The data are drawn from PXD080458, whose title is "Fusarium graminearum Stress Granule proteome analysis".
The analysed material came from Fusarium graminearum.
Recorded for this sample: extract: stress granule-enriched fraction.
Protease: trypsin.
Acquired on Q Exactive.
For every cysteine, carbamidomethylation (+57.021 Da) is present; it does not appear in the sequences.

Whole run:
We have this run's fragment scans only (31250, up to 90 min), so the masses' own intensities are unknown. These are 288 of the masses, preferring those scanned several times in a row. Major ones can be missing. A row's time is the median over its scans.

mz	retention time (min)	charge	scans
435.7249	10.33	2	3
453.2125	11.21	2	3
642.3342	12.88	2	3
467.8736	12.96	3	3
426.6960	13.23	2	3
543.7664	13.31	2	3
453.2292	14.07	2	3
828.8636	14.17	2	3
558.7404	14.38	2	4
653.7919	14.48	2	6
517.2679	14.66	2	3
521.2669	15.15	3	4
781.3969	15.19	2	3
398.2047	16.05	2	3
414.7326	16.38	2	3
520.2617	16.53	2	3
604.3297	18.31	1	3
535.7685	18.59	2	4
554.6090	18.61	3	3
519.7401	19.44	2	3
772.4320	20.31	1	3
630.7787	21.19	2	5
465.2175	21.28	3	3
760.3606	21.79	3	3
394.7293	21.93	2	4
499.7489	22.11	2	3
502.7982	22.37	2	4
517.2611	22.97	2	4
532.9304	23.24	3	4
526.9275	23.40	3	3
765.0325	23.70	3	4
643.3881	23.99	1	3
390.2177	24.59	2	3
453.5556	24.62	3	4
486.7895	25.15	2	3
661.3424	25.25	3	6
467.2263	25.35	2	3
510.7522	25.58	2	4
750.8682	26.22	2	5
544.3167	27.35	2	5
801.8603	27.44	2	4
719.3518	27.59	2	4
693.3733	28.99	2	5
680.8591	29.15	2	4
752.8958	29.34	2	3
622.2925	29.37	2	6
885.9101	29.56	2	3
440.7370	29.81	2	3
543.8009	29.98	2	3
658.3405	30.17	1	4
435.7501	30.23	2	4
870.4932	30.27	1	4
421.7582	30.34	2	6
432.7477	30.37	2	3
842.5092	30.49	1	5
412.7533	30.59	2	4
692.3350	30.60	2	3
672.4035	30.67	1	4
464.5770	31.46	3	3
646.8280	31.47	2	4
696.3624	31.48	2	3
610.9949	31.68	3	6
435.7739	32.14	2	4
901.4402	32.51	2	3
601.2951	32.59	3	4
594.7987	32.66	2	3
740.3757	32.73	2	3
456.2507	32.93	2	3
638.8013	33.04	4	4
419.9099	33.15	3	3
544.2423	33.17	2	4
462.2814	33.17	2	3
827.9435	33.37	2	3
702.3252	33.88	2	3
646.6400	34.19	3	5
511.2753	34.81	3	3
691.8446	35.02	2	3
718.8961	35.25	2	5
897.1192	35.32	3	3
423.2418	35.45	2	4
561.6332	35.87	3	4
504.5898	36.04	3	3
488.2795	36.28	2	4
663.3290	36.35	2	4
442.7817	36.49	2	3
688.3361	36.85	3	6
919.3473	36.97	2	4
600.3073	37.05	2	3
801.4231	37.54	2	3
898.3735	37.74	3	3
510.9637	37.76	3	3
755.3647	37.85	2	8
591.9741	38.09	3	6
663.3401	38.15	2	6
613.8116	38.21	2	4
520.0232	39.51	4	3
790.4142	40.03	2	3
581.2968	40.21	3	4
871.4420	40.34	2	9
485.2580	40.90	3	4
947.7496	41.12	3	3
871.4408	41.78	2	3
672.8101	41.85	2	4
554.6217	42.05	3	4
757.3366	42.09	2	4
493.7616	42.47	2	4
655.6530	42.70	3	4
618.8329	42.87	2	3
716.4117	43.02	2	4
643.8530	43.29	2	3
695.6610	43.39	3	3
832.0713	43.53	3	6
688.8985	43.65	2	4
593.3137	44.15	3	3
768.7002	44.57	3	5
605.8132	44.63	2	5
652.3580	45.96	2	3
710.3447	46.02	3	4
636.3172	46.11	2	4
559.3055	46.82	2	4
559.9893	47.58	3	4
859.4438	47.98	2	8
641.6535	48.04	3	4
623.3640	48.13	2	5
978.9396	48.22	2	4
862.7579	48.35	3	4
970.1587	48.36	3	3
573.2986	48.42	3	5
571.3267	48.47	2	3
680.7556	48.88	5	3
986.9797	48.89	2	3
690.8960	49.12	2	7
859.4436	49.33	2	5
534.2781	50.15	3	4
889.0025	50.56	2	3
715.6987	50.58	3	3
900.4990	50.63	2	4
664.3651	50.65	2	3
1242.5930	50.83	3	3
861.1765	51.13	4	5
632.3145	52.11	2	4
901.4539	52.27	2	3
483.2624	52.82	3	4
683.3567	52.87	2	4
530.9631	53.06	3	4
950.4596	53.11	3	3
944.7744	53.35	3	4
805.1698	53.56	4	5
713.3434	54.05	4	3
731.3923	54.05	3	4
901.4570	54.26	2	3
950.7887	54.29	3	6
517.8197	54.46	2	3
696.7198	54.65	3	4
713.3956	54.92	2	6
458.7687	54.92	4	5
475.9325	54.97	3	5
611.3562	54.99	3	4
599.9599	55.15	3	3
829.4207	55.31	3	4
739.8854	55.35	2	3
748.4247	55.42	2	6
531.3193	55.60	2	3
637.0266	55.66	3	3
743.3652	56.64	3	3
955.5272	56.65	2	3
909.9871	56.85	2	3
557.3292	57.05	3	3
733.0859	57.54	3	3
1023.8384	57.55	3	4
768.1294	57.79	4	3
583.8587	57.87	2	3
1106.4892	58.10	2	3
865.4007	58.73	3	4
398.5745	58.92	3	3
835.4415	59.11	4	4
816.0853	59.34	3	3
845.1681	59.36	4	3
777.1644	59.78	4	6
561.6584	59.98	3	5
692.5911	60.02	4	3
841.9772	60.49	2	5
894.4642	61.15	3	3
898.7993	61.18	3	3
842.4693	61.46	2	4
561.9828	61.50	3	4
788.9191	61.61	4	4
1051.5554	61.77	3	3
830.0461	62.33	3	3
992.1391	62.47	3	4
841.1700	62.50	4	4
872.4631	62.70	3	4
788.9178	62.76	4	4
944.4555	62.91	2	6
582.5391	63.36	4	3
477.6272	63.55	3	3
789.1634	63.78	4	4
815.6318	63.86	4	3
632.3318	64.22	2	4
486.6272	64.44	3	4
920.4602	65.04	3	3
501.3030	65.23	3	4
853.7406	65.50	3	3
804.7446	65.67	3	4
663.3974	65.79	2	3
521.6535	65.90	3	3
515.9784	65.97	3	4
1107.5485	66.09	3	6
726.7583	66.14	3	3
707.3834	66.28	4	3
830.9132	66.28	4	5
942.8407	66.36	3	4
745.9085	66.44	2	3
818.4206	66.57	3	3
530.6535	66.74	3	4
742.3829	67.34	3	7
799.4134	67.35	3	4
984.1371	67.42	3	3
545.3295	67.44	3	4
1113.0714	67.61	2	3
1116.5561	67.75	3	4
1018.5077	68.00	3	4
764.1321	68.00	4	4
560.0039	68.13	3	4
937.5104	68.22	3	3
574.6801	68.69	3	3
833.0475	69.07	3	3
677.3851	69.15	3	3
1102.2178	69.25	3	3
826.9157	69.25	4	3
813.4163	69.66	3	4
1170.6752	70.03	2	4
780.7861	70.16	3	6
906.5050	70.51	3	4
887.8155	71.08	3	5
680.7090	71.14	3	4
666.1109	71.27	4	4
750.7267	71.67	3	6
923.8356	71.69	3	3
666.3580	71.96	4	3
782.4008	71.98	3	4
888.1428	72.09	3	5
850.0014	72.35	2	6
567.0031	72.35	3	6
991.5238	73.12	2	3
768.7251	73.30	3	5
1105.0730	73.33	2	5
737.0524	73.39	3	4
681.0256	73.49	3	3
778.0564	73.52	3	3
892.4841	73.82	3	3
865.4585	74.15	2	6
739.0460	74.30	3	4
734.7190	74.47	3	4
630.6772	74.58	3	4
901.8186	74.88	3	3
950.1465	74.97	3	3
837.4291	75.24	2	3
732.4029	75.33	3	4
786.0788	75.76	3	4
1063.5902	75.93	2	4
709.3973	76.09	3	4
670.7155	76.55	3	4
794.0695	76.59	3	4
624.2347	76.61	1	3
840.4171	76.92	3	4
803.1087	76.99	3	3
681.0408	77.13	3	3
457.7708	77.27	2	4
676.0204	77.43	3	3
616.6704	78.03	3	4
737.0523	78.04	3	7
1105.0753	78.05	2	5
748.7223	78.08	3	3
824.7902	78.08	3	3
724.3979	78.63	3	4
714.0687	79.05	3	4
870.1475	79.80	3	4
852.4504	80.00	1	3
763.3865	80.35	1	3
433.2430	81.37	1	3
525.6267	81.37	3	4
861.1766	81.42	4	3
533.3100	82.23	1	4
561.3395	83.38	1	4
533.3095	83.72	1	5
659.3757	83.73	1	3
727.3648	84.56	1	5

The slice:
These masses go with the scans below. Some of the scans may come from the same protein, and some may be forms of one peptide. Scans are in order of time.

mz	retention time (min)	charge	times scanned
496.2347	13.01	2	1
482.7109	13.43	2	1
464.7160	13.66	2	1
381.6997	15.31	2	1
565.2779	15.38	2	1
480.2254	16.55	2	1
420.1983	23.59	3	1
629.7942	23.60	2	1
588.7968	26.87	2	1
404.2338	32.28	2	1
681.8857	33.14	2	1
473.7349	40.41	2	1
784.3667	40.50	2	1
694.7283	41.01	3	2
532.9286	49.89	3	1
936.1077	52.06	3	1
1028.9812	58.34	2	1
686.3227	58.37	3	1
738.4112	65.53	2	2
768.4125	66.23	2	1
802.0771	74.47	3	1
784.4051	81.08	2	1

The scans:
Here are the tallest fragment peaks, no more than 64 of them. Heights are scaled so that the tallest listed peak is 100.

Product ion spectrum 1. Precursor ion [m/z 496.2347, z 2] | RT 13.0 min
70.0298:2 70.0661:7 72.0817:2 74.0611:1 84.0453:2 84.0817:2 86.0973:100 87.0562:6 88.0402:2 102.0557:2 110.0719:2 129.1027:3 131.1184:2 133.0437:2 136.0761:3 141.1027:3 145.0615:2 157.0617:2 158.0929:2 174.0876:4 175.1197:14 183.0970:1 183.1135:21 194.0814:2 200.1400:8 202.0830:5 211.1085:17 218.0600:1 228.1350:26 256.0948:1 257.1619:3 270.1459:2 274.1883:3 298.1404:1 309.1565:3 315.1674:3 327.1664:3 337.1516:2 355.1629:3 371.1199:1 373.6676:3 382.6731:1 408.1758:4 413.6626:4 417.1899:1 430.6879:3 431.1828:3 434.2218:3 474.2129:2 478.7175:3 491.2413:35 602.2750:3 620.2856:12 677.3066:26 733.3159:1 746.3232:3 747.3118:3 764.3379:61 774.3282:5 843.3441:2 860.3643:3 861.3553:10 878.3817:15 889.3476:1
Peptide: LNSGEGCVR
Assignment confidence: 99%
Fragment ions:
V immonium	72.08
E-H2O immonium	84.05
L/I immonium	86.10
N immonium	87.06
E immonium	102.06
C(cam) immonium	133.04
int SG	145.06
y1-NH3	158.09
int NS-CO	174.09
y1	175.12
a2	200.14
int NS	202.08
b2-NH3	211.11
int GC	218.06
b2	228.14
y2-NH3	257.16
y2	274.19
b3-NH3	298.14
b3	315.17
b4-NH3	355.16
y7-H2O^2	373.67
y7^2	382.67
y3-NH3	417.19
y8-H2O^2	430.69
y8-NH3^2	431.18
y3	434.22
y4-NH3	474.21
y4	491.24
y5-H2O	602.28
y5	620.29
y6	677.31
y7-H2O	746.32
y7-NH3	747.31
y7	764.34
y8-H2O	860.36
y8-NH3	861.36
y8	878.38

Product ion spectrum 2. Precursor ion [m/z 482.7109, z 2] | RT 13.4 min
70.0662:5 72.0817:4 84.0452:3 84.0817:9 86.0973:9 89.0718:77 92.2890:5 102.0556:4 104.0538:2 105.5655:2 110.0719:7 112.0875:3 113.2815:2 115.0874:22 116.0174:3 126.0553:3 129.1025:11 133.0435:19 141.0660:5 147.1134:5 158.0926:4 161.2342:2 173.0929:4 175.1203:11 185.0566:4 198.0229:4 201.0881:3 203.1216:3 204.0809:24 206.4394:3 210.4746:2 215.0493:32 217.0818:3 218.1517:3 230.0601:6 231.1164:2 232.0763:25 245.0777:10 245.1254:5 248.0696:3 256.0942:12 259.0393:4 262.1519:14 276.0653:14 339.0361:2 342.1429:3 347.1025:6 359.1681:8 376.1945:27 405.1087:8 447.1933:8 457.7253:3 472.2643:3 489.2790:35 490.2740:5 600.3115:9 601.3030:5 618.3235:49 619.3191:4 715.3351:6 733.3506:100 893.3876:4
Peptide: ACDELNSR
Assignment confidence: 99%
Fragment ions:
E-H2O immonium	84.05
L/I immonium	86.10
E immonium	102.06
R-NH3 immonium	112.09
C(cam) immonium	133.04
y1-NH3	158.09
y1	175.12
a2	204.08
int DE-CO	217.08
b2	232.08
int DE	245.08
y2-NH3	245.13
int CD-CO	248.07
y2	262.15
int CD	276.07
b3	347.10
y3-NH3	359.17
y3	376.19
int CDE	405.11
y7^2	447.19
y4	489.28
y5-H2O	600.31
y5-NH3	601.30
y5	618.32
y6-H2O	715.34
y6	733.35
y7	893.39

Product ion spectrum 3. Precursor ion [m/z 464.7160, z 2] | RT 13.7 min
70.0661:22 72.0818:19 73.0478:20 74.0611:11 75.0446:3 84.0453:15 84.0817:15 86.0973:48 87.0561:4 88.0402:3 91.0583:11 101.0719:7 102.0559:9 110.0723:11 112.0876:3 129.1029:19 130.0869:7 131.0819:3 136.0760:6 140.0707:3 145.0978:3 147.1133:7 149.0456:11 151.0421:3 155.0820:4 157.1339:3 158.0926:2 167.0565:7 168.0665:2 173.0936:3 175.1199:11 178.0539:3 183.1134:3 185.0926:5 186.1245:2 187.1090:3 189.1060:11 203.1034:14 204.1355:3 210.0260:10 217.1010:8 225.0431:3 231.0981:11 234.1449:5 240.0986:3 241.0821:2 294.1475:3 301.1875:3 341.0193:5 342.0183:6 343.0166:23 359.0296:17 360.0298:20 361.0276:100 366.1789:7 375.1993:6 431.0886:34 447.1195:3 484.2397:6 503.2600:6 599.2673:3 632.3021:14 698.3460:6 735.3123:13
Peptide: TEVDSYSK
Assignment confidence: 90%
Fragment ions:
V immonium	72.08
a1	74.06
E-H2O immonium	84.05
K-NH3 immonium	84.08
D immonium	88.04
E immonium	102.06
y1-H2O	129.10
y1-NH3	130.09
Y immonium	136.08
y1	147.11
a2	203.10
b2	231.10
y2	234.14
y4	484.24
y5	599.27

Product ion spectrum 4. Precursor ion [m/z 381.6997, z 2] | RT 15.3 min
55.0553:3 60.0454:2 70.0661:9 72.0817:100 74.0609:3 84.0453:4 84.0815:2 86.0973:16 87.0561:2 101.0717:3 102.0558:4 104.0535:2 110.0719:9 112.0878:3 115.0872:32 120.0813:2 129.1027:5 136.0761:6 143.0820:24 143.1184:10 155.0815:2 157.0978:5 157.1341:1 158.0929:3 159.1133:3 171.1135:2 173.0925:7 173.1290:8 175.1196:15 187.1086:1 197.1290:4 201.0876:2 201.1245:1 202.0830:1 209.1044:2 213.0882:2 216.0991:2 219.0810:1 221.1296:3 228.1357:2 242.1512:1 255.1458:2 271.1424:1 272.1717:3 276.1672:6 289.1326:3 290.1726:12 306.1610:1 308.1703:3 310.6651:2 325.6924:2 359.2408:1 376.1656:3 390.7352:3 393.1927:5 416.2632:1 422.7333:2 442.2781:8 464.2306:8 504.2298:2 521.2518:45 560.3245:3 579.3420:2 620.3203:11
Peptide: AAVGASMR
Assignment confidence: 99%
Fragment ions:
S immonium	60.05
V immonium	72.08
M immonium	104.05
R-NH3 immonium	112.09
a2	115.09
int VG-CO	129.10
b2	143.08
int AV-CO	143.12
int VG	157.10
y1-NH3	158.09
int AV	171.11
y1	175.12
int GAS	216.10
int SM	219.08
int AVG	228.14
b3	242.15
y2-NH3	289.13
y2	306.16
y6^2	310.67
y3-NH3	376.17
y3	393.19
y4	464.23
y5-NH3	504.23
y5	521.25
y6	620.32

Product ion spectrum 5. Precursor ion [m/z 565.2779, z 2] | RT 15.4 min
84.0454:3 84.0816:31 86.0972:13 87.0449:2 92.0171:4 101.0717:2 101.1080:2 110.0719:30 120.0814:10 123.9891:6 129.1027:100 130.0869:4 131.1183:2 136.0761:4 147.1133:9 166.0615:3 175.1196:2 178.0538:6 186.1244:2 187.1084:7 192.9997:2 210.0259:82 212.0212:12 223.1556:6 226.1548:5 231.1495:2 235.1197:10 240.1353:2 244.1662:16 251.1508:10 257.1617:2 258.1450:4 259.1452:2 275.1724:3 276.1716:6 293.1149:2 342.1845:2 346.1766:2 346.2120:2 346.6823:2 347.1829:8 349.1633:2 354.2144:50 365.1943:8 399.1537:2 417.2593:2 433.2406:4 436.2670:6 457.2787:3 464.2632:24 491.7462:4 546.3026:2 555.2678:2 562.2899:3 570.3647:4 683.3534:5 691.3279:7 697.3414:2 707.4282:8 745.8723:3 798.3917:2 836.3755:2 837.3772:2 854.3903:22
Peptide: FKYEESAQK
Assignment confidence: 99%
Fragment ions:
E-H2O immonium	84.05
K-NH3 immonium	84.08
Q immonium	101.07
K immonium	101.11
F immonium	120.08
y1-H2O	129.10
y1-NH3	130.09
Y immonium	136.08
y1	147.11
y2-H2O	257.16
y2-NH3	258.15
b2-NH3	259.15
y2	275.17
b2	276.17
y3	346.21
b5^2	349.16
y4	433.24
y8^2	491.75
y5	562.29
y6	691.33
y7-H2O	836.38
b7-H2O	837.38
y7	854.39

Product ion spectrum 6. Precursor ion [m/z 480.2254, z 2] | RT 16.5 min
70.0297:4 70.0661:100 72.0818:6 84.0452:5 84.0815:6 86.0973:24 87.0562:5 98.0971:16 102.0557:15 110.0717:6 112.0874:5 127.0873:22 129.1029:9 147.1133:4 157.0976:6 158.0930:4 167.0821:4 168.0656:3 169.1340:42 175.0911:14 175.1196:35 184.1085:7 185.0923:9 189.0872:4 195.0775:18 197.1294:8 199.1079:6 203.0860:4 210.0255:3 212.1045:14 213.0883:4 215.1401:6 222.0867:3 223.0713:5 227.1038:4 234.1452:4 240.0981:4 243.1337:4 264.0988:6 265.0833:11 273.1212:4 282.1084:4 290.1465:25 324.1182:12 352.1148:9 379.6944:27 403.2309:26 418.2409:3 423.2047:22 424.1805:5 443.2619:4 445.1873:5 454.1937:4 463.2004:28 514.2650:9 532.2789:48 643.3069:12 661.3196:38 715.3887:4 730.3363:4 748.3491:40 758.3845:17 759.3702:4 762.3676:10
Peptide: NPSEELDR
Assignment confidence: 99%
Fragment ions:
P immonium	70.07
E-H2O immonium	84.05
L/I immonium	86.10
a1	87.06
E immonium	102.06
R-NH3 immonium	112.09
int PS-CO	157.10
y1-NH3	158.09
int PS-H2O	167.08
y1	175.12
a2	184.11
int PS	185.09
b2-NH3	195.08
b2	212.10
int EL-CO	215.14
int EL	243.13
y2-NH3	273.12
b3-NH3	282.11
y2	290.15
y3	403.23
y7^2	423.20
y4-H2O	514.27
y4	532.28
y5-H2O	643.31
y5	661.32
y6-H2O	730.34
y6	748.35

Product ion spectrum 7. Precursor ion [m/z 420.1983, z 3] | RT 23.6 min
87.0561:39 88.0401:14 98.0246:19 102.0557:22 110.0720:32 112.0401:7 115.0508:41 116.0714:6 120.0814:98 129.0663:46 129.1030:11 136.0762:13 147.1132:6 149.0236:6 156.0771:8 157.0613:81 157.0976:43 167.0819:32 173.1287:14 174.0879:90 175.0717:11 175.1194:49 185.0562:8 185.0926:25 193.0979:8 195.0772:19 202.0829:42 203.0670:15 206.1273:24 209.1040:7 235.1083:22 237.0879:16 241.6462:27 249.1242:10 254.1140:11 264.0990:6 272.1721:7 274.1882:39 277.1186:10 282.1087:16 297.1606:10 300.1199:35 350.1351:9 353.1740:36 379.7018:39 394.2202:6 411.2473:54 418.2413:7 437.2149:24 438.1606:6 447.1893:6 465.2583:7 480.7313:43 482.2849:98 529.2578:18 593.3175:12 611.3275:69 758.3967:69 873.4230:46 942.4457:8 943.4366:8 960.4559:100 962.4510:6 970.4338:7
Peptide: NSPSDFEAHVR
Assignment confidence: 99%
Fragment ions:
a1	87.06
D immonium	88.04
E immonium	102.06
H immonium	110.07
F immonium	120.08
int SP-CO	157.10
int SP-H2O	167.08
a2	174.09
int SD-CO	175.07
y1	175.12
b2-NH3	185.06
int SP	185.09
b2	202.08
int SD	203.07
y3^2	206.13
int AH	209.10
y4^2	241.65
int FE-CO	249.12
y2	274.19
int FE	277.12
b3-NH3	282.11
y5-H2O^2	297.16
int PSD	300.12
int SDF	350.14
y9^3	353.17
y6^2	379.70
y3-NH3	394.22
y3	411.25
y7^2	437.21
int PSDF	447.19
y4-NH3	465.26
y8^2	480.73
y4	482.28
y9^2	529.26
y5-H2O	593.32
y5	611.33
y6	758.40
y7	873.42
y8-H2O	942.45
y8-NH3	943.44
y8	960.46

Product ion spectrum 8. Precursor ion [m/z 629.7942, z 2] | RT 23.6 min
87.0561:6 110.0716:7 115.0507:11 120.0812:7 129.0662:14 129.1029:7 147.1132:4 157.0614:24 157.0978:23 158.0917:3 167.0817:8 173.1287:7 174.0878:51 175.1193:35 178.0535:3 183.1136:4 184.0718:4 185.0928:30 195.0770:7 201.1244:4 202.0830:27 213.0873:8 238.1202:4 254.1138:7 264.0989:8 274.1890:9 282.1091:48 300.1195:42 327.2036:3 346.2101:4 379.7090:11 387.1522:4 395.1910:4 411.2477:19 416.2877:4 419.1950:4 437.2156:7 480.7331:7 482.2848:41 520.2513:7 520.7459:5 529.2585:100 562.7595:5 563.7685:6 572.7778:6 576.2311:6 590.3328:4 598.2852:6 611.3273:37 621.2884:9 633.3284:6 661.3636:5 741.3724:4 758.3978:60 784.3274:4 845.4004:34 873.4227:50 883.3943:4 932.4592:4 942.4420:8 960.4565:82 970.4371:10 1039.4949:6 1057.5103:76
Same neutral mass as scan 7, in a different charge state and at about the same time. Recurring here: that scan's y4, y5, y6, y7, y7^2, y8, y8^2 and y9^2.
Peptide: NSPSDFEAHVR
Assignment confidence: 99%
Fragment ions:
a1	87.06
H immonium	110.07
F immonium	120.08
int SP-CO	157.10
y1-NH3	158.09
int SP-H2O	167.08
a2	174.09
y1	175.12
b2-H2O	184.07
int SP	185.09
b2	202.08
y2	274.19
b3-NH3	282.11
int PSD	300.12
int SPSD	387.15
y3	411.25
y7^2	437.22
y8^2	480.73
y4	482.28
y9-H2O^2	520.25
y9-NH3^2	520.75
y9^2	529.26
y10-H2O^2	563.77
y10^2	572.78
int PSDFE	576.23
y5	611.33
prec-NH3^2	621.29
y6-NH3	741.37
y6	758.40
y7	873.42
y8-H2O	942.44
y8	960.46
y9-H2O	1039.49
y9	1057.51

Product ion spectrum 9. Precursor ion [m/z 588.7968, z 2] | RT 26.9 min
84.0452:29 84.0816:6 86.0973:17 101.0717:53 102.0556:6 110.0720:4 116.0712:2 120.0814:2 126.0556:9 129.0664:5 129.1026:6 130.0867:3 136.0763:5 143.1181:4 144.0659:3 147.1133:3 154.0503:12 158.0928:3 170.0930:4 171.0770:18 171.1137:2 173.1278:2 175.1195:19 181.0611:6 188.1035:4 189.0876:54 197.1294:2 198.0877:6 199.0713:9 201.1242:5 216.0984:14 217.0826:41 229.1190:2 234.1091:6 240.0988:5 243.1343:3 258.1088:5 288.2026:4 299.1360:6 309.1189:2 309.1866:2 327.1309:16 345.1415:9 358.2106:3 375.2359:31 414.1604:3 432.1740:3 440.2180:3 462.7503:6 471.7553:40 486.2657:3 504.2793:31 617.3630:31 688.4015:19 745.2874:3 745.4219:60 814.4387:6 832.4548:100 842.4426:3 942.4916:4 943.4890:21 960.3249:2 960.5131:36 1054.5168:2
Peptide: SEQSGALESIR
Assignment confidence: 99%
Fragment ions:
E-H2O immonium	84.05
L/I immonium	86.10
Q immonium	101.07
E immonium	102.06
int GA	129.07
y1-NH3	158.09
int SI-CO	173.13
y1	175.12
int QS-CO	188.10
a2	189.09
int QS-H2O	198.09
b2-H2O	199.07
int SI	201.12
int QS	216.10
b2	217.08
int EQ-H2O	240.10
int LE	243.13
int EQ	258.11
y2	288.20
y5^2	309.19
b3-H2O	327.13
b3	345.14
y3-NH3	358.21
y3	375.24
b4-H2O	414.16
b4	432.17
y9-H2O^2	471.76
y4-H2O	486.27
y4	504.28
y5	617.36
y6	688.40
y7	745.42
y8-H2O	814.44
y8	832.45
y9-NH3	943.49
y9	960.51

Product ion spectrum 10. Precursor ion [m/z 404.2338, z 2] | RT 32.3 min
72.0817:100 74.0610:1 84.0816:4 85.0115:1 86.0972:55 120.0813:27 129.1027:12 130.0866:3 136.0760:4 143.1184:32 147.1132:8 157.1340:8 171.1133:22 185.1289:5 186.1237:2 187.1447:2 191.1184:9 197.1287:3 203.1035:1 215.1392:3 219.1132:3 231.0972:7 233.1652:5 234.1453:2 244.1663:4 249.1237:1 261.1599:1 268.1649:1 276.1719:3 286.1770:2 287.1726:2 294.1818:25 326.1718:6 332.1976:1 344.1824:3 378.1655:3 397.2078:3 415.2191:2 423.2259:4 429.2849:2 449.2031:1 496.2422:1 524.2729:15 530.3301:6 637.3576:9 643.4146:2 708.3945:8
Peptide: VAITEFK
Assignment confidence: 99%
Fragment ions:
V immonium	72.08
T immonium	74.06
K-NH3 immonium	84.08
L/I immonium	86.10
F immonium	120.08
y1-H2O	129.10
y1-NH3	130.09
a2	143.12
y1	147.11
int AI-CO	157.13
b2	171.11
int AI	185.13
int IT-CO	187.14
int IT-H2O	197.13
int TE-CO	203.10
int IT	215.14
int TE	231.10
int AIT-H2O	268.16
y2-H2O	276.17
int AIT	286.18
y2	294.18
int ITE-H2O	326.17
int ITE	344.18
int TEF	378.17
int AITE	415.22
y3	423.23
y4	524.27
y5	637.36
y6	708.39

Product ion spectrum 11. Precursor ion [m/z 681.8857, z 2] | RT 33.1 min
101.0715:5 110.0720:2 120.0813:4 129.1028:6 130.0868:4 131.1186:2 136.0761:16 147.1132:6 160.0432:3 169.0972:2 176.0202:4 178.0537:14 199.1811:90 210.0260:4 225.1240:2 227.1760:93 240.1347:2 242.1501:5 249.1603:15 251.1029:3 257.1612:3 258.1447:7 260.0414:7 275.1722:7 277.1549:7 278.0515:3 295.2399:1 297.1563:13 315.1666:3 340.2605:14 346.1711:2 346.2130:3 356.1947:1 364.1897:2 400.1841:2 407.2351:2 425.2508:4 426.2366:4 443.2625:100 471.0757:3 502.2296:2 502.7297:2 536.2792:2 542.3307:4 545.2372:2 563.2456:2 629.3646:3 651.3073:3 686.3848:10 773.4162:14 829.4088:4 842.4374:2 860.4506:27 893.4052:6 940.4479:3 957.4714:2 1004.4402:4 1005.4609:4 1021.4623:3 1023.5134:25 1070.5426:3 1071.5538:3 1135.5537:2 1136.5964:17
Peptide: IIIYSSGSVPAQK
Assignment confidence: 99%
Fragment ions:
Q immonium	101.07
y1-H2O	129.10
y1-NH3	130.09
Y immonium	136.08
y1	147.11
int PA	169.10
a2	199.18
b2	227.18
int IY-CO	249.16
int YS	251.10
y2-H2O	257.16
y2-NH3	258.14
y2	275.17
int IY	277.15
int PAQ	297.16
b3	340.26
y3	346.21
int IYS	364.19
y4-H2O	425.25
y4-NH3	426.24
y4	443.26
y5	542.33
y6	629.36
y7	686.38
y8	773.42
y9-H2O	842.44
y9	860.45
y10	1023.51
y11	1136.60

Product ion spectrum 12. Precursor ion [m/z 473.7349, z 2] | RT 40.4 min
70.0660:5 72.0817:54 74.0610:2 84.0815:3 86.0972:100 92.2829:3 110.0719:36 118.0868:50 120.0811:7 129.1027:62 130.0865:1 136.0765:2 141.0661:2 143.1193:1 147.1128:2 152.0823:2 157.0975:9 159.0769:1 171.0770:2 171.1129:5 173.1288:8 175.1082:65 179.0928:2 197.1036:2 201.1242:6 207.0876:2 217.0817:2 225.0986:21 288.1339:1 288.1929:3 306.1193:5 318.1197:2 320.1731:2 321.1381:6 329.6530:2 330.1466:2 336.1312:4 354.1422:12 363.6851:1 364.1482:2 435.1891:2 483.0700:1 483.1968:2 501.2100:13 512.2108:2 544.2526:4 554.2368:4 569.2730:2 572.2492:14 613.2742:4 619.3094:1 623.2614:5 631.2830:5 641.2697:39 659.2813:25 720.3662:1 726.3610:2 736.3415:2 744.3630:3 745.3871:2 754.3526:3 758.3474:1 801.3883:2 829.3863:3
Peptide: HSEFASLGV
Assignment confidence: 99%
Fragment ions:
V immonium	72.08
L/I immonium	86.10
H immonium	110.07
y1	118.09
F immonium	120.08
int AS-H2O	141.07
int LG-CO	143.12
y2-H2O	157.10
int AS	159.08
int LG	171.11
int SL-CO	173.13
y2	175.11
a2	197.10
int SL	201.12
b2-H2O	207.09
int SE	217.08
b2	225.10
y3	288.19
b6-H2O^2	321.14
b6^2	330.15
b3-H2O	336.13
b3	354.14
int SEFA	435.19
b4-H2O	483.20
b4	501.21
a5	544.25
b5-H2O	554.24
b5	572.25
a6	631.28
b6-H2O	641.27
b6	659.28
b7-H2O	754.35
a8	801.39
b8	829.39

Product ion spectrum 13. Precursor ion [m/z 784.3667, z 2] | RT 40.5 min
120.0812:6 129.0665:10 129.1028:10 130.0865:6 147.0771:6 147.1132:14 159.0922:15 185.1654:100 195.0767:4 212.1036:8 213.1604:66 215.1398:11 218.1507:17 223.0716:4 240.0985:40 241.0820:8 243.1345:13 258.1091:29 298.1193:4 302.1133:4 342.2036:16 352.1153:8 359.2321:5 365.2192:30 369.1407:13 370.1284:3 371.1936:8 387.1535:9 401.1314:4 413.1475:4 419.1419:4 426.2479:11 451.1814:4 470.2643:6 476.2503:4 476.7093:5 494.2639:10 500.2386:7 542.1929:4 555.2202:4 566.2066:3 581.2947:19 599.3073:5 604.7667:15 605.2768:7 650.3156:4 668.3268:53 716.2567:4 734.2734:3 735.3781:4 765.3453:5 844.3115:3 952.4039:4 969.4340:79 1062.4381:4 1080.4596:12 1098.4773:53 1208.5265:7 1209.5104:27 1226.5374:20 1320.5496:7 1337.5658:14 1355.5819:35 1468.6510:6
Peptide: VLEQEWDSSEFAK
Assignment confidence: 99%
Fragment ions:
F immonium	120.08
y1-H2O	129.10
y1-NH3	130.09
y1	147.11
W immonium	159.09
a2	185.17
b2	213.16
int LE-CO	215.14
y2	218.15
int EQ-H2O	240.10
int LE	243.13
int EQ	258.11
int WD	302.11
b3	342.20
y3	365.22
int EQE-H2O	369.14
int LEQ	371.19
int EQE	387.15
int DSSE	419.14
int SSEF	451.18
b4	470.26
y4-H2O	476.25
y8-NH3^2	476.71
y4	494.26
int LEQE	500.24
y5	581.29
b5	599.31
y10-H2O^2	604.77
y6-H2O	650.32
y6	668.33
y7-H2O	765.35
y8-NH3	952.40
y8	969.43
y9-H2O	1080.46
y9	1098.48
y10-H2O	1208.53
y10-NH3	1209.51
y10	1226.54
y11-H2O	1337.57
y11	1355.58
y12	1468.65

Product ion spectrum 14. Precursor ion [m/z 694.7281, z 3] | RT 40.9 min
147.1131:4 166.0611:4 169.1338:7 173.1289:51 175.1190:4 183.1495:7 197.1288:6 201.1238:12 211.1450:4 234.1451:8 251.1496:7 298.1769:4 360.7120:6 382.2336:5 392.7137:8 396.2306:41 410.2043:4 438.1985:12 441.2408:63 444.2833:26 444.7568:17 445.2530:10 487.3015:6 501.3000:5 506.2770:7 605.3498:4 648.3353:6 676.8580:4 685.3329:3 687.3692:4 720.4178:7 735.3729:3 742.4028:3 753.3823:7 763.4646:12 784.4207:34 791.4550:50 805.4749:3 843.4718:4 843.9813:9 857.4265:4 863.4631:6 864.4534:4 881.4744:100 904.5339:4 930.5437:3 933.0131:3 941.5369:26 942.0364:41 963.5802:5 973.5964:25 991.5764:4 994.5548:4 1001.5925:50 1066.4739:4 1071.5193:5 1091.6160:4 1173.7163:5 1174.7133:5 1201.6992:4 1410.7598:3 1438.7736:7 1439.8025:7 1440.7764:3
Peptide: SLPVVRPGNAPLPPNEPLSK
Assignment confidence: 99%
Fragment ions:
y1	147.11
int PV-CO	169.13
a2	173.13
int LP-CO	183.15
int PV	197.13
b2	201.12
int LP	211.15
y2	234.15
b3	298.18
y7^2	392.71
int PPNE	438.20
y8^2	441.24
y4	444.28
int PLPPNE	648.34
y6	687.37
y7	784.42
y16^2	843.47
y8-H2O	863.46
y8-NH3	864.45
y8	881.47
y18-NH3^2	933.01
y18^2	941.54
y18^2 isotope	942.04
a10	963.58
b10	991.58
y9	994.55
y10	1091.62
a12	1173.72
a12 isotope	1174.71
b12	1201.70

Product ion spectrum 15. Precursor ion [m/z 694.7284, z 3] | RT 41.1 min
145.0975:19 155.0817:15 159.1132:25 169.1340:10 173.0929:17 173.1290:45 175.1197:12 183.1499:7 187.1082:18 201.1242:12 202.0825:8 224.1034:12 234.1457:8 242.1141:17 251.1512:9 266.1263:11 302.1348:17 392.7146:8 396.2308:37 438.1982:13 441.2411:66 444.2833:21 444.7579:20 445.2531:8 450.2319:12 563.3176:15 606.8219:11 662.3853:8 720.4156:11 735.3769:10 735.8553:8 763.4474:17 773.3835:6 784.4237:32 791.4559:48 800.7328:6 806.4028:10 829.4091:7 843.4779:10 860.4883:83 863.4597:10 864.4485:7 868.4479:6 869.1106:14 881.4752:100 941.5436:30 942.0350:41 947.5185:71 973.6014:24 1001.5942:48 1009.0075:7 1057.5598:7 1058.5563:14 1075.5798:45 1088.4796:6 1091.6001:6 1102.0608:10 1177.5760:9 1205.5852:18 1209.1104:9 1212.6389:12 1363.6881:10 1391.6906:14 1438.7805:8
The same precursor as scan 14 and at about the same time. The peaks in common include that scan's b2, y2, y4, y7, y7^2, y8, y8^2 and y16^2.
Peptide: SLPVVRPGNAPLPPNEPLSK
Assignment confidence: 90%
Fragment ions:
a2	173.13
b2	201.12
y2	234.15
y7^2	392.71
int PPNE	438.20
y8^2	441.24
y4	444.28
y7	784.42
y16^2	843.48
y8-H2O	863.46
y8-NH3	864.45
y8	881.48

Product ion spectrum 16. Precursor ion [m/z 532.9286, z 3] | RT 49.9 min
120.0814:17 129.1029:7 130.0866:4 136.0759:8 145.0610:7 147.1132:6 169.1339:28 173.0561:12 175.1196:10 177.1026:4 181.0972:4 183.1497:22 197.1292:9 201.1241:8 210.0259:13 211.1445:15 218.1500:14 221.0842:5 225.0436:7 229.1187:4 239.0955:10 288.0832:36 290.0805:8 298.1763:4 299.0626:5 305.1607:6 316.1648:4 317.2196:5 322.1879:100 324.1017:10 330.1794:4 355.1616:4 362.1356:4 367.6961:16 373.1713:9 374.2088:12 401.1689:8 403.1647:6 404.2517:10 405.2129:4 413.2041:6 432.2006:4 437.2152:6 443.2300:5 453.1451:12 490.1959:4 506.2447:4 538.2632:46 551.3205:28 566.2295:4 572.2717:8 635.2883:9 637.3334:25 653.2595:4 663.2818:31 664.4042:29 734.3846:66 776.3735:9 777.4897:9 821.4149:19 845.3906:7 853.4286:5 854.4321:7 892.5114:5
Peptide: PIYCELSPVTDFR
Assignment confidence: 99%
Fragment ions:
F immonium	120.08
Y immonium	136.08
int PV-CO	169.13
y1	175.12
a2	183.15
int PV	197.13
int LS	201.12
b2	211.14
int CE	290.08
int LSP	298.18
y2-NH3	305.16
y2	322.19
int YC	324.10
y6^2	367.70
b3	374.21
int CEL	403.16
int PVTD	413.20
y3	437.22
int YCE	453.15
int CELS	490.20
y4	538.26
int IYCE	566.23
a5	635.29
y5	637.33
b5	663.28
y6	734.38
b6	776.37
y7	821.41
b7-H2O	845.39

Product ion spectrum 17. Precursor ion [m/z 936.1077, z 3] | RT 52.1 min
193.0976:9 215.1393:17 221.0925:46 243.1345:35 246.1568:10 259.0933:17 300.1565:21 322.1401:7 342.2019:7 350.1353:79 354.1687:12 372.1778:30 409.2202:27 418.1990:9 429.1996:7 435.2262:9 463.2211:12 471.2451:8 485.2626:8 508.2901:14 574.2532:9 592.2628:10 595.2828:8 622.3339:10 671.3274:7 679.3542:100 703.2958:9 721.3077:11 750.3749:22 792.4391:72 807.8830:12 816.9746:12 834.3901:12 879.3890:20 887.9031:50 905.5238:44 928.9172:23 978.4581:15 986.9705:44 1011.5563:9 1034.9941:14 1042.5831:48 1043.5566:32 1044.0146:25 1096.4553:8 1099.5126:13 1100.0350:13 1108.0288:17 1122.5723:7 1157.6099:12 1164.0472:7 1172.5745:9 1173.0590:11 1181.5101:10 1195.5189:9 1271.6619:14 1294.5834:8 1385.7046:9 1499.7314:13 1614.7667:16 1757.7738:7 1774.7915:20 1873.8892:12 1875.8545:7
Peptide: YGELEELVVCDNNNDHLIGNVYAR
Assignment confidence: 99%
Fragment ions:
a2	193.10
int EL-CO	215.14
b2	221.09
int EL	243.13
y2	246.16
int EE	259.09
int GEL	300.16
a3	322.14
int ELV	342.20
b3	350.14
int ELE-H2O	354.17
int ELE	372.18
y3	409.22
int GELE	429.20
a4	435.23
b4	463.22
int EELV	471.25
int LEEL	485.26
y4	508.29
b5-H2O	574.25
b5	592.26
y5	622.33
y6	679.35
b6-H2O	703.30
b6	721.31
y13^2	750.37
y7	792.44
y14^2	807.88
b7	834.39
y15-NH3^2	879.39
y15^2	887.90
y8	905.52
y16-NH3^2	928.92
y17-NH3^2	978.46
y17^2	986.97
y18-NH3^2	1034.99
y9	1042.58
y19-NH3^2	1099.51
y19^2	1108.03
y10	1157.61
y20-NH3^2	1164.05
y11	1271.66
y12	1385.70
y13	1499.73
y14	1614.77
y15-NH3	1757.77
y15	1774.79

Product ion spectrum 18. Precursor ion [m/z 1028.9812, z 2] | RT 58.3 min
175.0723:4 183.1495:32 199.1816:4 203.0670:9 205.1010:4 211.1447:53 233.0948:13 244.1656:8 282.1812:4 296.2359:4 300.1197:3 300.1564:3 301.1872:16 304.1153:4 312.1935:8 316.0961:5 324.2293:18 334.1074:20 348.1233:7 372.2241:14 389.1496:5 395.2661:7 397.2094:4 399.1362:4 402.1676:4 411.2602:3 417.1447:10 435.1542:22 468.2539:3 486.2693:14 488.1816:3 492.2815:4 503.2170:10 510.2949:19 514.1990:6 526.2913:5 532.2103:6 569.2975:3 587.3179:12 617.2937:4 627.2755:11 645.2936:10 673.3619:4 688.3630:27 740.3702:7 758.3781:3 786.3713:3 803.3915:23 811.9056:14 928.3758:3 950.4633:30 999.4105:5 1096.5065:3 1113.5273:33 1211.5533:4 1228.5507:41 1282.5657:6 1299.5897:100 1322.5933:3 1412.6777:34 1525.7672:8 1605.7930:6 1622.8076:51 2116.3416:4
Peptide: SDMTPLIADYFDTTNAGPK
Assignment confidence: 99%
Fragment ions:
a2	175.07
int PL-CO	183.15
b2	203.07
int MT-CO	205.10
int PL	211.14
int MT	233.09
y2	244.17
int IAD	300.16
y3	301.19
int TPL	312.19
b3-H2O	316.10
int PLI	324.23
b3	334.11
int DMT	348.12
y4	372.22
int PLIA	395.27
b4-H2O	417.14
b4	435.15
y5	486.27
int PLIAD	510.29
b5-H2O	514.20
b5	532.21
y6-H2O	569.30
y6	587.32
b6-H2O	627.28
b6	645.29
int PLIADY	673.36
y7	688.36
b7-H2O	740.37
b7	758.38
y8-NH3	786.37
y8	803.39
y15^2	811.91
y9	950.46
y10-NH3	1096.51
y10	1113.53
y11	1228.55
y12-NH3	1282.57
y12	1299.59
y13	1412.68
y14	1525.77
y15-NH3	1605.79
y15	1622.81

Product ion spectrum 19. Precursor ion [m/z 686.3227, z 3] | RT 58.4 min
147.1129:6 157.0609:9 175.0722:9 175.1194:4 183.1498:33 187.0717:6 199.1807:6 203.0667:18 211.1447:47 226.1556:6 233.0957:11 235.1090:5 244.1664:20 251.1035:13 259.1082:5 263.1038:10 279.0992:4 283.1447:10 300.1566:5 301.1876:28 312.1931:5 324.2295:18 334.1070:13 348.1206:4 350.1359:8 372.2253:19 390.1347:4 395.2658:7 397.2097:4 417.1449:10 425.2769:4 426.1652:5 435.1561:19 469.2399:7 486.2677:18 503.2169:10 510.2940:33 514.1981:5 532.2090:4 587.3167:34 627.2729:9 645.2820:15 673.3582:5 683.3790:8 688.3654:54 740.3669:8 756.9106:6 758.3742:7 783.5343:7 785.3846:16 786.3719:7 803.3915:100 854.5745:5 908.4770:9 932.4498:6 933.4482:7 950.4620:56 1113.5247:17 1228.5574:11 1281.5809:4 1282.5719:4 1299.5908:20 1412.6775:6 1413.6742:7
Same neutral mass as scan 18, at another charge and at about the same time. Recurring here: that scan's y6, y7, y8, y9, y10, y11, y12 and y13.
Peptide: SDMTPLIADYFDTTNAGPK
Assignment confidence: 99%
Fragment ions:
y1	147.11
a2	175.07
int PL-CO	183.15
int AD	187.07
b2	203.07
int PL	211.14
y2-H2O	226.16
int MT	233.10
int FD-CO	235.11
y2	244.17
int DY-CO	251.10
int FD	263.10
int DY	279.10
int IAD	300.16
y3	301.19
int TPL	312.19
int PLI	324.23
b3	334.11
int DMT	348.12
int ADY	350.14
y4	372.23
int PLIA	395.27
b4-H2O	417.14
int TPLI	425.28
int DYF	426.17
b4	435.16
y5-NH3	469.24
y5	486.27
int PLIAD	510.29
b5-H2O	514.20
b5	532.21
y6	587.32
int PLIADY	673.36
y7	688.37
b7-H2O	740.37
b7	758.37
y8-H2O	785.38
y8-NH3	786.37
y8	803.39
y9-H2O	932.45
y9-H2O isotope	933.45
y9	950.46
y10	1113.52
y11	1228.56
y12-H2O	1281.58
y12-NH3	1282.57
y12	1299.59
y13	1412.68
y13 isotope	1413.67

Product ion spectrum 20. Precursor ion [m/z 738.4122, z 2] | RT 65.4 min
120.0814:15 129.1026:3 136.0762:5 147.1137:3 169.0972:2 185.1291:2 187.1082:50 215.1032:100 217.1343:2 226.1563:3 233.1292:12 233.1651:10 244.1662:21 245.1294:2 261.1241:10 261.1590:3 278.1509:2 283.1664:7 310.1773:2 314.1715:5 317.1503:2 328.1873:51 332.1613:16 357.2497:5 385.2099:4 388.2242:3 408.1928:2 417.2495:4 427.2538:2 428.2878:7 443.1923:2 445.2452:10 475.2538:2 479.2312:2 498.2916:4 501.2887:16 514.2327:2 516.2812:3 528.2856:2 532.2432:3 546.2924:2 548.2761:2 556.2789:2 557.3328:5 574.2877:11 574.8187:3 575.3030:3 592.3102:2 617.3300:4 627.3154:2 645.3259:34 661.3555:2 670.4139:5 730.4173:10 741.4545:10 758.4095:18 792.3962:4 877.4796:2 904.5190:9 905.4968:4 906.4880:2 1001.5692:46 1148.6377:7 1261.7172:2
Peptide: DVLFPYALEALPK
Assignment confidence: 99%
Fragment ions:
F immonium	120.08
y1-H2O	129.10
Y immonium	136.08
y1	147.11
int AL	185.13
a2	187.11
b2	215.10
int FP-CO	217.13
y2-H2O	226.16
int PY-CO	233.13
int LF-CO	233.17
y2	244.17
int FP	245.13
int PY	261.12
int LF	261.16
b3-H2O	310.18
int ALE	314.17
b3	328.19
int PYA	332.16
y3	357.25
int ALEA	385.21
int FPY	408.19
int LEAL	427.25
y4	428.29
int PYAL	445.25
b4	475.25
int FPYA	479.23
y9^2	501.29
y5	557.33
int PYALE	574.29
y10^2	574.82
int PYALEA	645.33
y6	670.41
y7	741.45
y8	904.52
y9	1001.57
y10	1148.64
y11	1261.72

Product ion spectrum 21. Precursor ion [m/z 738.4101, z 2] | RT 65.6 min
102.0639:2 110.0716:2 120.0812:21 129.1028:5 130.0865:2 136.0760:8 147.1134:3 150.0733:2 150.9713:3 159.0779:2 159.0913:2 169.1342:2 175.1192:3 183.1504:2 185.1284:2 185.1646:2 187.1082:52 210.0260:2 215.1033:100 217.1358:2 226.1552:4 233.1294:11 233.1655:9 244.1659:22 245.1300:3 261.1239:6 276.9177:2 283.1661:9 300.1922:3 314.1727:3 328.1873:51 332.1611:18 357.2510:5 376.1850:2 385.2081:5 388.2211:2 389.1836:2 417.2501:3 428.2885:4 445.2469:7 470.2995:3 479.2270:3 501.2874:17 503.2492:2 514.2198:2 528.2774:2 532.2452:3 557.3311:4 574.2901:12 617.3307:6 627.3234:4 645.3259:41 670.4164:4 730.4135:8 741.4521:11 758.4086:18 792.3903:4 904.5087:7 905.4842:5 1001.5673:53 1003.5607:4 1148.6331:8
Same precursor as scan 20 and at about the same time. Shared peaks include scan 20's y4, y5, y6, y7, y8, y9, y9^2 and y10.
Peptide: DVLFPYALEALPK
Assignment confidence: 99%
Fragment ions:
F immonium	120.08
y1-H2O	129.10
y1-NH3	130.09
Y immonium	136.08
y1	147.11
int AL	185.13
a2	187.11
b2	215.10
int FP-CO	217.14
y2-H2O	226.16
int PY-CO	233.13
y2	244.17
int FP	245.13
int PY	261.12
a3	300.19
int ALE	314.17
b3	328.19
int PYA	332.16
y3	357.25
int ALEA	385.21
y4	428.29
int PYAL	445.25
int FPYA	479.23
y9^2	501.29
y5	557.33
int PYALE	574.29
int PYALEA	645.33
y6	670.42
y7	741.45
y8	904.51
y9	1001.57
y10	1148.63

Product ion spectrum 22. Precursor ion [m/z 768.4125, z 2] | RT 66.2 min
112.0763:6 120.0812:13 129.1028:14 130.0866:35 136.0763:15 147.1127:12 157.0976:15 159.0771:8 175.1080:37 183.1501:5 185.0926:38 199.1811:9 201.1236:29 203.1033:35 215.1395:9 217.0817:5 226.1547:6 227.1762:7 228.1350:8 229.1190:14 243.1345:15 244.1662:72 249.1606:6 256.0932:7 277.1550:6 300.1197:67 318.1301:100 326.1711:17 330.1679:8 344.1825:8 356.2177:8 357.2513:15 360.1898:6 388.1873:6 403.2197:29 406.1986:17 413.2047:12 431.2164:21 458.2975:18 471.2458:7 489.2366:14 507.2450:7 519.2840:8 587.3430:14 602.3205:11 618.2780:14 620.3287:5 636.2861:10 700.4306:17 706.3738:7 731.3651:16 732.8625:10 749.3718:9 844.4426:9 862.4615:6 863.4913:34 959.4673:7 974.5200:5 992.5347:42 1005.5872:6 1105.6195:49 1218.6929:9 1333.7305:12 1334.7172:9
Peptide: TTDILEYIETLPK
Assignment confidence: 99%
Fragment ions:
y1-H2O	129.10
y1-NH3	130.09
Y immonium	136.08
y1	147.11
a2	175.11
b2-H2O	185.09
int IL-CO	199.18
int DI-CO	201.12
b2	203.10
int TL	215.14
int TD	217.08
y2-H2O	226.15
int IL	227.18
int DI	229.12
int LE	243.13
y2	244.17
int YI-CO	249.16
int YI	277.16
b3-H2O	300.12
b3	318.13
int IET-H2O	326.17
int TDI	330.17
int IET	344.18
int ILE	356.22
y3	357.25
int LEY-H2O	388.19
a4	403.22
int LEY	406.20
b4-H2O	413.20
b4	431.22
y4	458.30
int DILE	471.25
int YIET	507.25
int ILEY	519.28
y5	587.34
y6	700.43
y7	863.49
y8-H2O	974.52
y8	992.53
y9	1105.62
y10	1218.69
y11	1333.73

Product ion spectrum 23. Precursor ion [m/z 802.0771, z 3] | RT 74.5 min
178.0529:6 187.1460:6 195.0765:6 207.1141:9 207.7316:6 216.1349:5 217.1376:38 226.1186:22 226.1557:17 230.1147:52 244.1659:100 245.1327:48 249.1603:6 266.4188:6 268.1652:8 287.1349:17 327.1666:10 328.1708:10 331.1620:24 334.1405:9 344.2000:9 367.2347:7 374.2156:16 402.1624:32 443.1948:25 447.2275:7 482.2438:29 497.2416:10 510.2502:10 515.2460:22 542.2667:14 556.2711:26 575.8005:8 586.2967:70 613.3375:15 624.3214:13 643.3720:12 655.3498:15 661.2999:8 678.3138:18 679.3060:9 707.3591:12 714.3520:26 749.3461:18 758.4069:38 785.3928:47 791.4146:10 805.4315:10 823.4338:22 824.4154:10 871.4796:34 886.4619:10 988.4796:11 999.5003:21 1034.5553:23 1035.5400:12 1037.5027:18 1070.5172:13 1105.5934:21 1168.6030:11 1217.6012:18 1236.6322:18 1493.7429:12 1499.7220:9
Peptide: TQTPQPGLMTLMAYLDTNAIPK
Assignment confidence: 99%
Fragment ions:
y2-H2O	226.16
b2	230.11
y2	244.17
int PGL	268.17
int TNA	287.13
int QTP	327.17
b3	331.16
int DTNA	402.16
b5	556.27
int PGLMTL	613.34
int PQPGLM	624.32
y6	643.37
y7	758.41
y14^2	791.41
b8-H2O	805.43
b8	823.43
y9	1034.56
b10-H2O	1037.50
y10	1105.59
b11	1168.60
y11	1236.63

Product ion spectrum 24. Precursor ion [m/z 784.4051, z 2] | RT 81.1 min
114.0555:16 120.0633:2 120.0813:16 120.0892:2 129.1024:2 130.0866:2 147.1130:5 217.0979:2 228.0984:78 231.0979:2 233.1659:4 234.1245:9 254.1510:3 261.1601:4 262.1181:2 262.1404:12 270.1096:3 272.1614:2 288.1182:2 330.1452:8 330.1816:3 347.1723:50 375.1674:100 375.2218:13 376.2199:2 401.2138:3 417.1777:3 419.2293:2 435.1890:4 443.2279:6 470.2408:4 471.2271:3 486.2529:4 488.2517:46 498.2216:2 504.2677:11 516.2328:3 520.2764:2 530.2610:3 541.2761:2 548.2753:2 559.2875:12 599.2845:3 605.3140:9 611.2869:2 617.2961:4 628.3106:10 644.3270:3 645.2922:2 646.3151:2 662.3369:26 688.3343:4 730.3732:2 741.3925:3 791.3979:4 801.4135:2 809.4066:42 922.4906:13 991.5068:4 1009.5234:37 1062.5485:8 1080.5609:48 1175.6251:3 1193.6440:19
Peptide: [Acetyl]-ANFLASIFGTELDK
Assignment confidence: 99%
Fragment ions:
b1	114.06
F immonium	120.08
y1-H2O	129.10
y1-NH3	130.09
y1	147.11
b2	228.10
int TE	231.10
int FL-CO	233.17
int NF-CO	234.12
int LAS-H2O	254.15
int FL	261.16
int NF	262.12
y2	262.14
int GTE-H2O	270.11
int LAS	272.16
int GTE	288.12
a3	347.17
b3	375.17
y3	375.22
int FLAS	419.23
int FGTE	435.19
b4-H2O	470.24
b4-NH3	471.23
y4-H2O	486.25
b4	488.25
y4	504.27
b5-H2O	541.28
b5	559.29
y5	605.31
b6-H2O	628.31
y6-H2O	644.33
b6	646.32
y6	662.34
b7-H2O	741.39
y7-H2O	791.40
y7	809.41
y8	922.49
y9-H2O	991.51
y9	1009.52
y10-H2O	1062.55
y10	1080.56
y11-H2O	1175.63
y11	1193.64

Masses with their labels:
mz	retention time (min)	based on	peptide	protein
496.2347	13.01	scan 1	LNSGEGCVR	Uncharacterized protein (A0A2H3FI17)
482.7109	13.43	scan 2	ACDELNSR	Uncharacterized protein (A0A2H3FI17)
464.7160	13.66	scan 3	TEVDSYSK	Enolase-phosphatase E1 (I1RFL2)
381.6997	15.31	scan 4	AAVGASMR	Enolase-phosphatase E1 (I1RFL2)
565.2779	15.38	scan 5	FKYEESAQK	Uncharacterized protein (A0A2H3FI17)
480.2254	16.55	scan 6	NPSEELDR	Uncharacterized protein (A0A2H3FI17)
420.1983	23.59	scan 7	NSPSDFEAHVR	Enolase-phosphatase E1 (I1RFL2)
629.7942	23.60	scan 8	NSPSDFEAHVR	Enolase-phosphatase E1 (I1RFL2)
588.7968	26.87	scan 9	SEQSGALESIR	HAD superfamily hydrolase (A0A4E9D8Z7)
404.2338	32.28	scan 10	VAITEFK	Enolase-phosphatase E1 (I1RFL2)
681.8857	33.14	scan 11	IIIYSSGSVPAQK	Enolase-phosphatase E1 (I1RFL2)
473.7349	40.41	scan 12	HSEFASLGV	Enolase-phosphatase E1 (I1RFL2)
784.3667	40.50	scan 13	VLEQEWDSSEFAK	Enolase-phosphatase E1 (I1RFL2)
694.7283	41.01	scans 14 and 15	SLPVVRPGNAPLPPNEPLSK	Enolase-phosphatase E1 (I1RFL2)
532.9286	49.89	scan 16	PIYCELSPVTDFR	Uncharacterized protein (A0A2H3FI17)
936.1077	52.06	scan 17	YGELEELVVCDNNNDHLIGNVYAR	Uncharacterized protein (A0A2H3FI17)
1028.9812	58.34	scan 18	SDMTPLIADYFDTTNAGPK	Enolase-phosphatase E1 (I1RFL2)
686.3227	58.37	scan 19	SDMTPLIADYFDTTNAGPK	Enolase-phosphatase E1 (I1RFL2)
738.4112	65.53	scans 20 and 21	DVLFPYALEALPK	Enolase-phosphatase E1 (I1RFL2)
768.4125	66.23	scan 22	TTDILEYIETLPK	HAD superfamily hydrolase (A0A4E9D8Z7)
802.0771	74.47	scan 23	TQTPQPGLMTLMAYLDTNAIPK	HAD superfamily hydrolase (A0A4E9D8Z7)
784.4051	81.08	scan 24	[Acetyl]-ANFLASIFGTELDK	Uncharacterized protein (A0A2H3FI17)

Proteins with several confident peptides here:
- Scans 1, 2, 5, 6, 16, 17 and 24: 7 peptides of Uncharacterized protein (FUG_LOCUS477315, A0A2H3FI17, Gibberella zeae). These scans cover residues 2-15, 86-126, 132-144, 150-158 and 169-176 of its 209 residues.
- Scans 3, 4, 7, 8, 10, 11, 12, 13, 14, 15, 18, 19, 20 and 21: 10 peptides of Enolase-phosphatase E1 (FG02491.1, I1RFL2, Gibberella zeae). These scans cover residues 27-52, 63-73, 124-136, 147-173 and 199-242 of its 242 residues.
- Scans 9, 22 and 23: 3 peptides of HAD superfamily hydrolase (FUG_LOCUS179120, A0A4E9D8Z7, Gibberella zeae). These scans cover residues 261-284 and 293-314 of its 440 residues.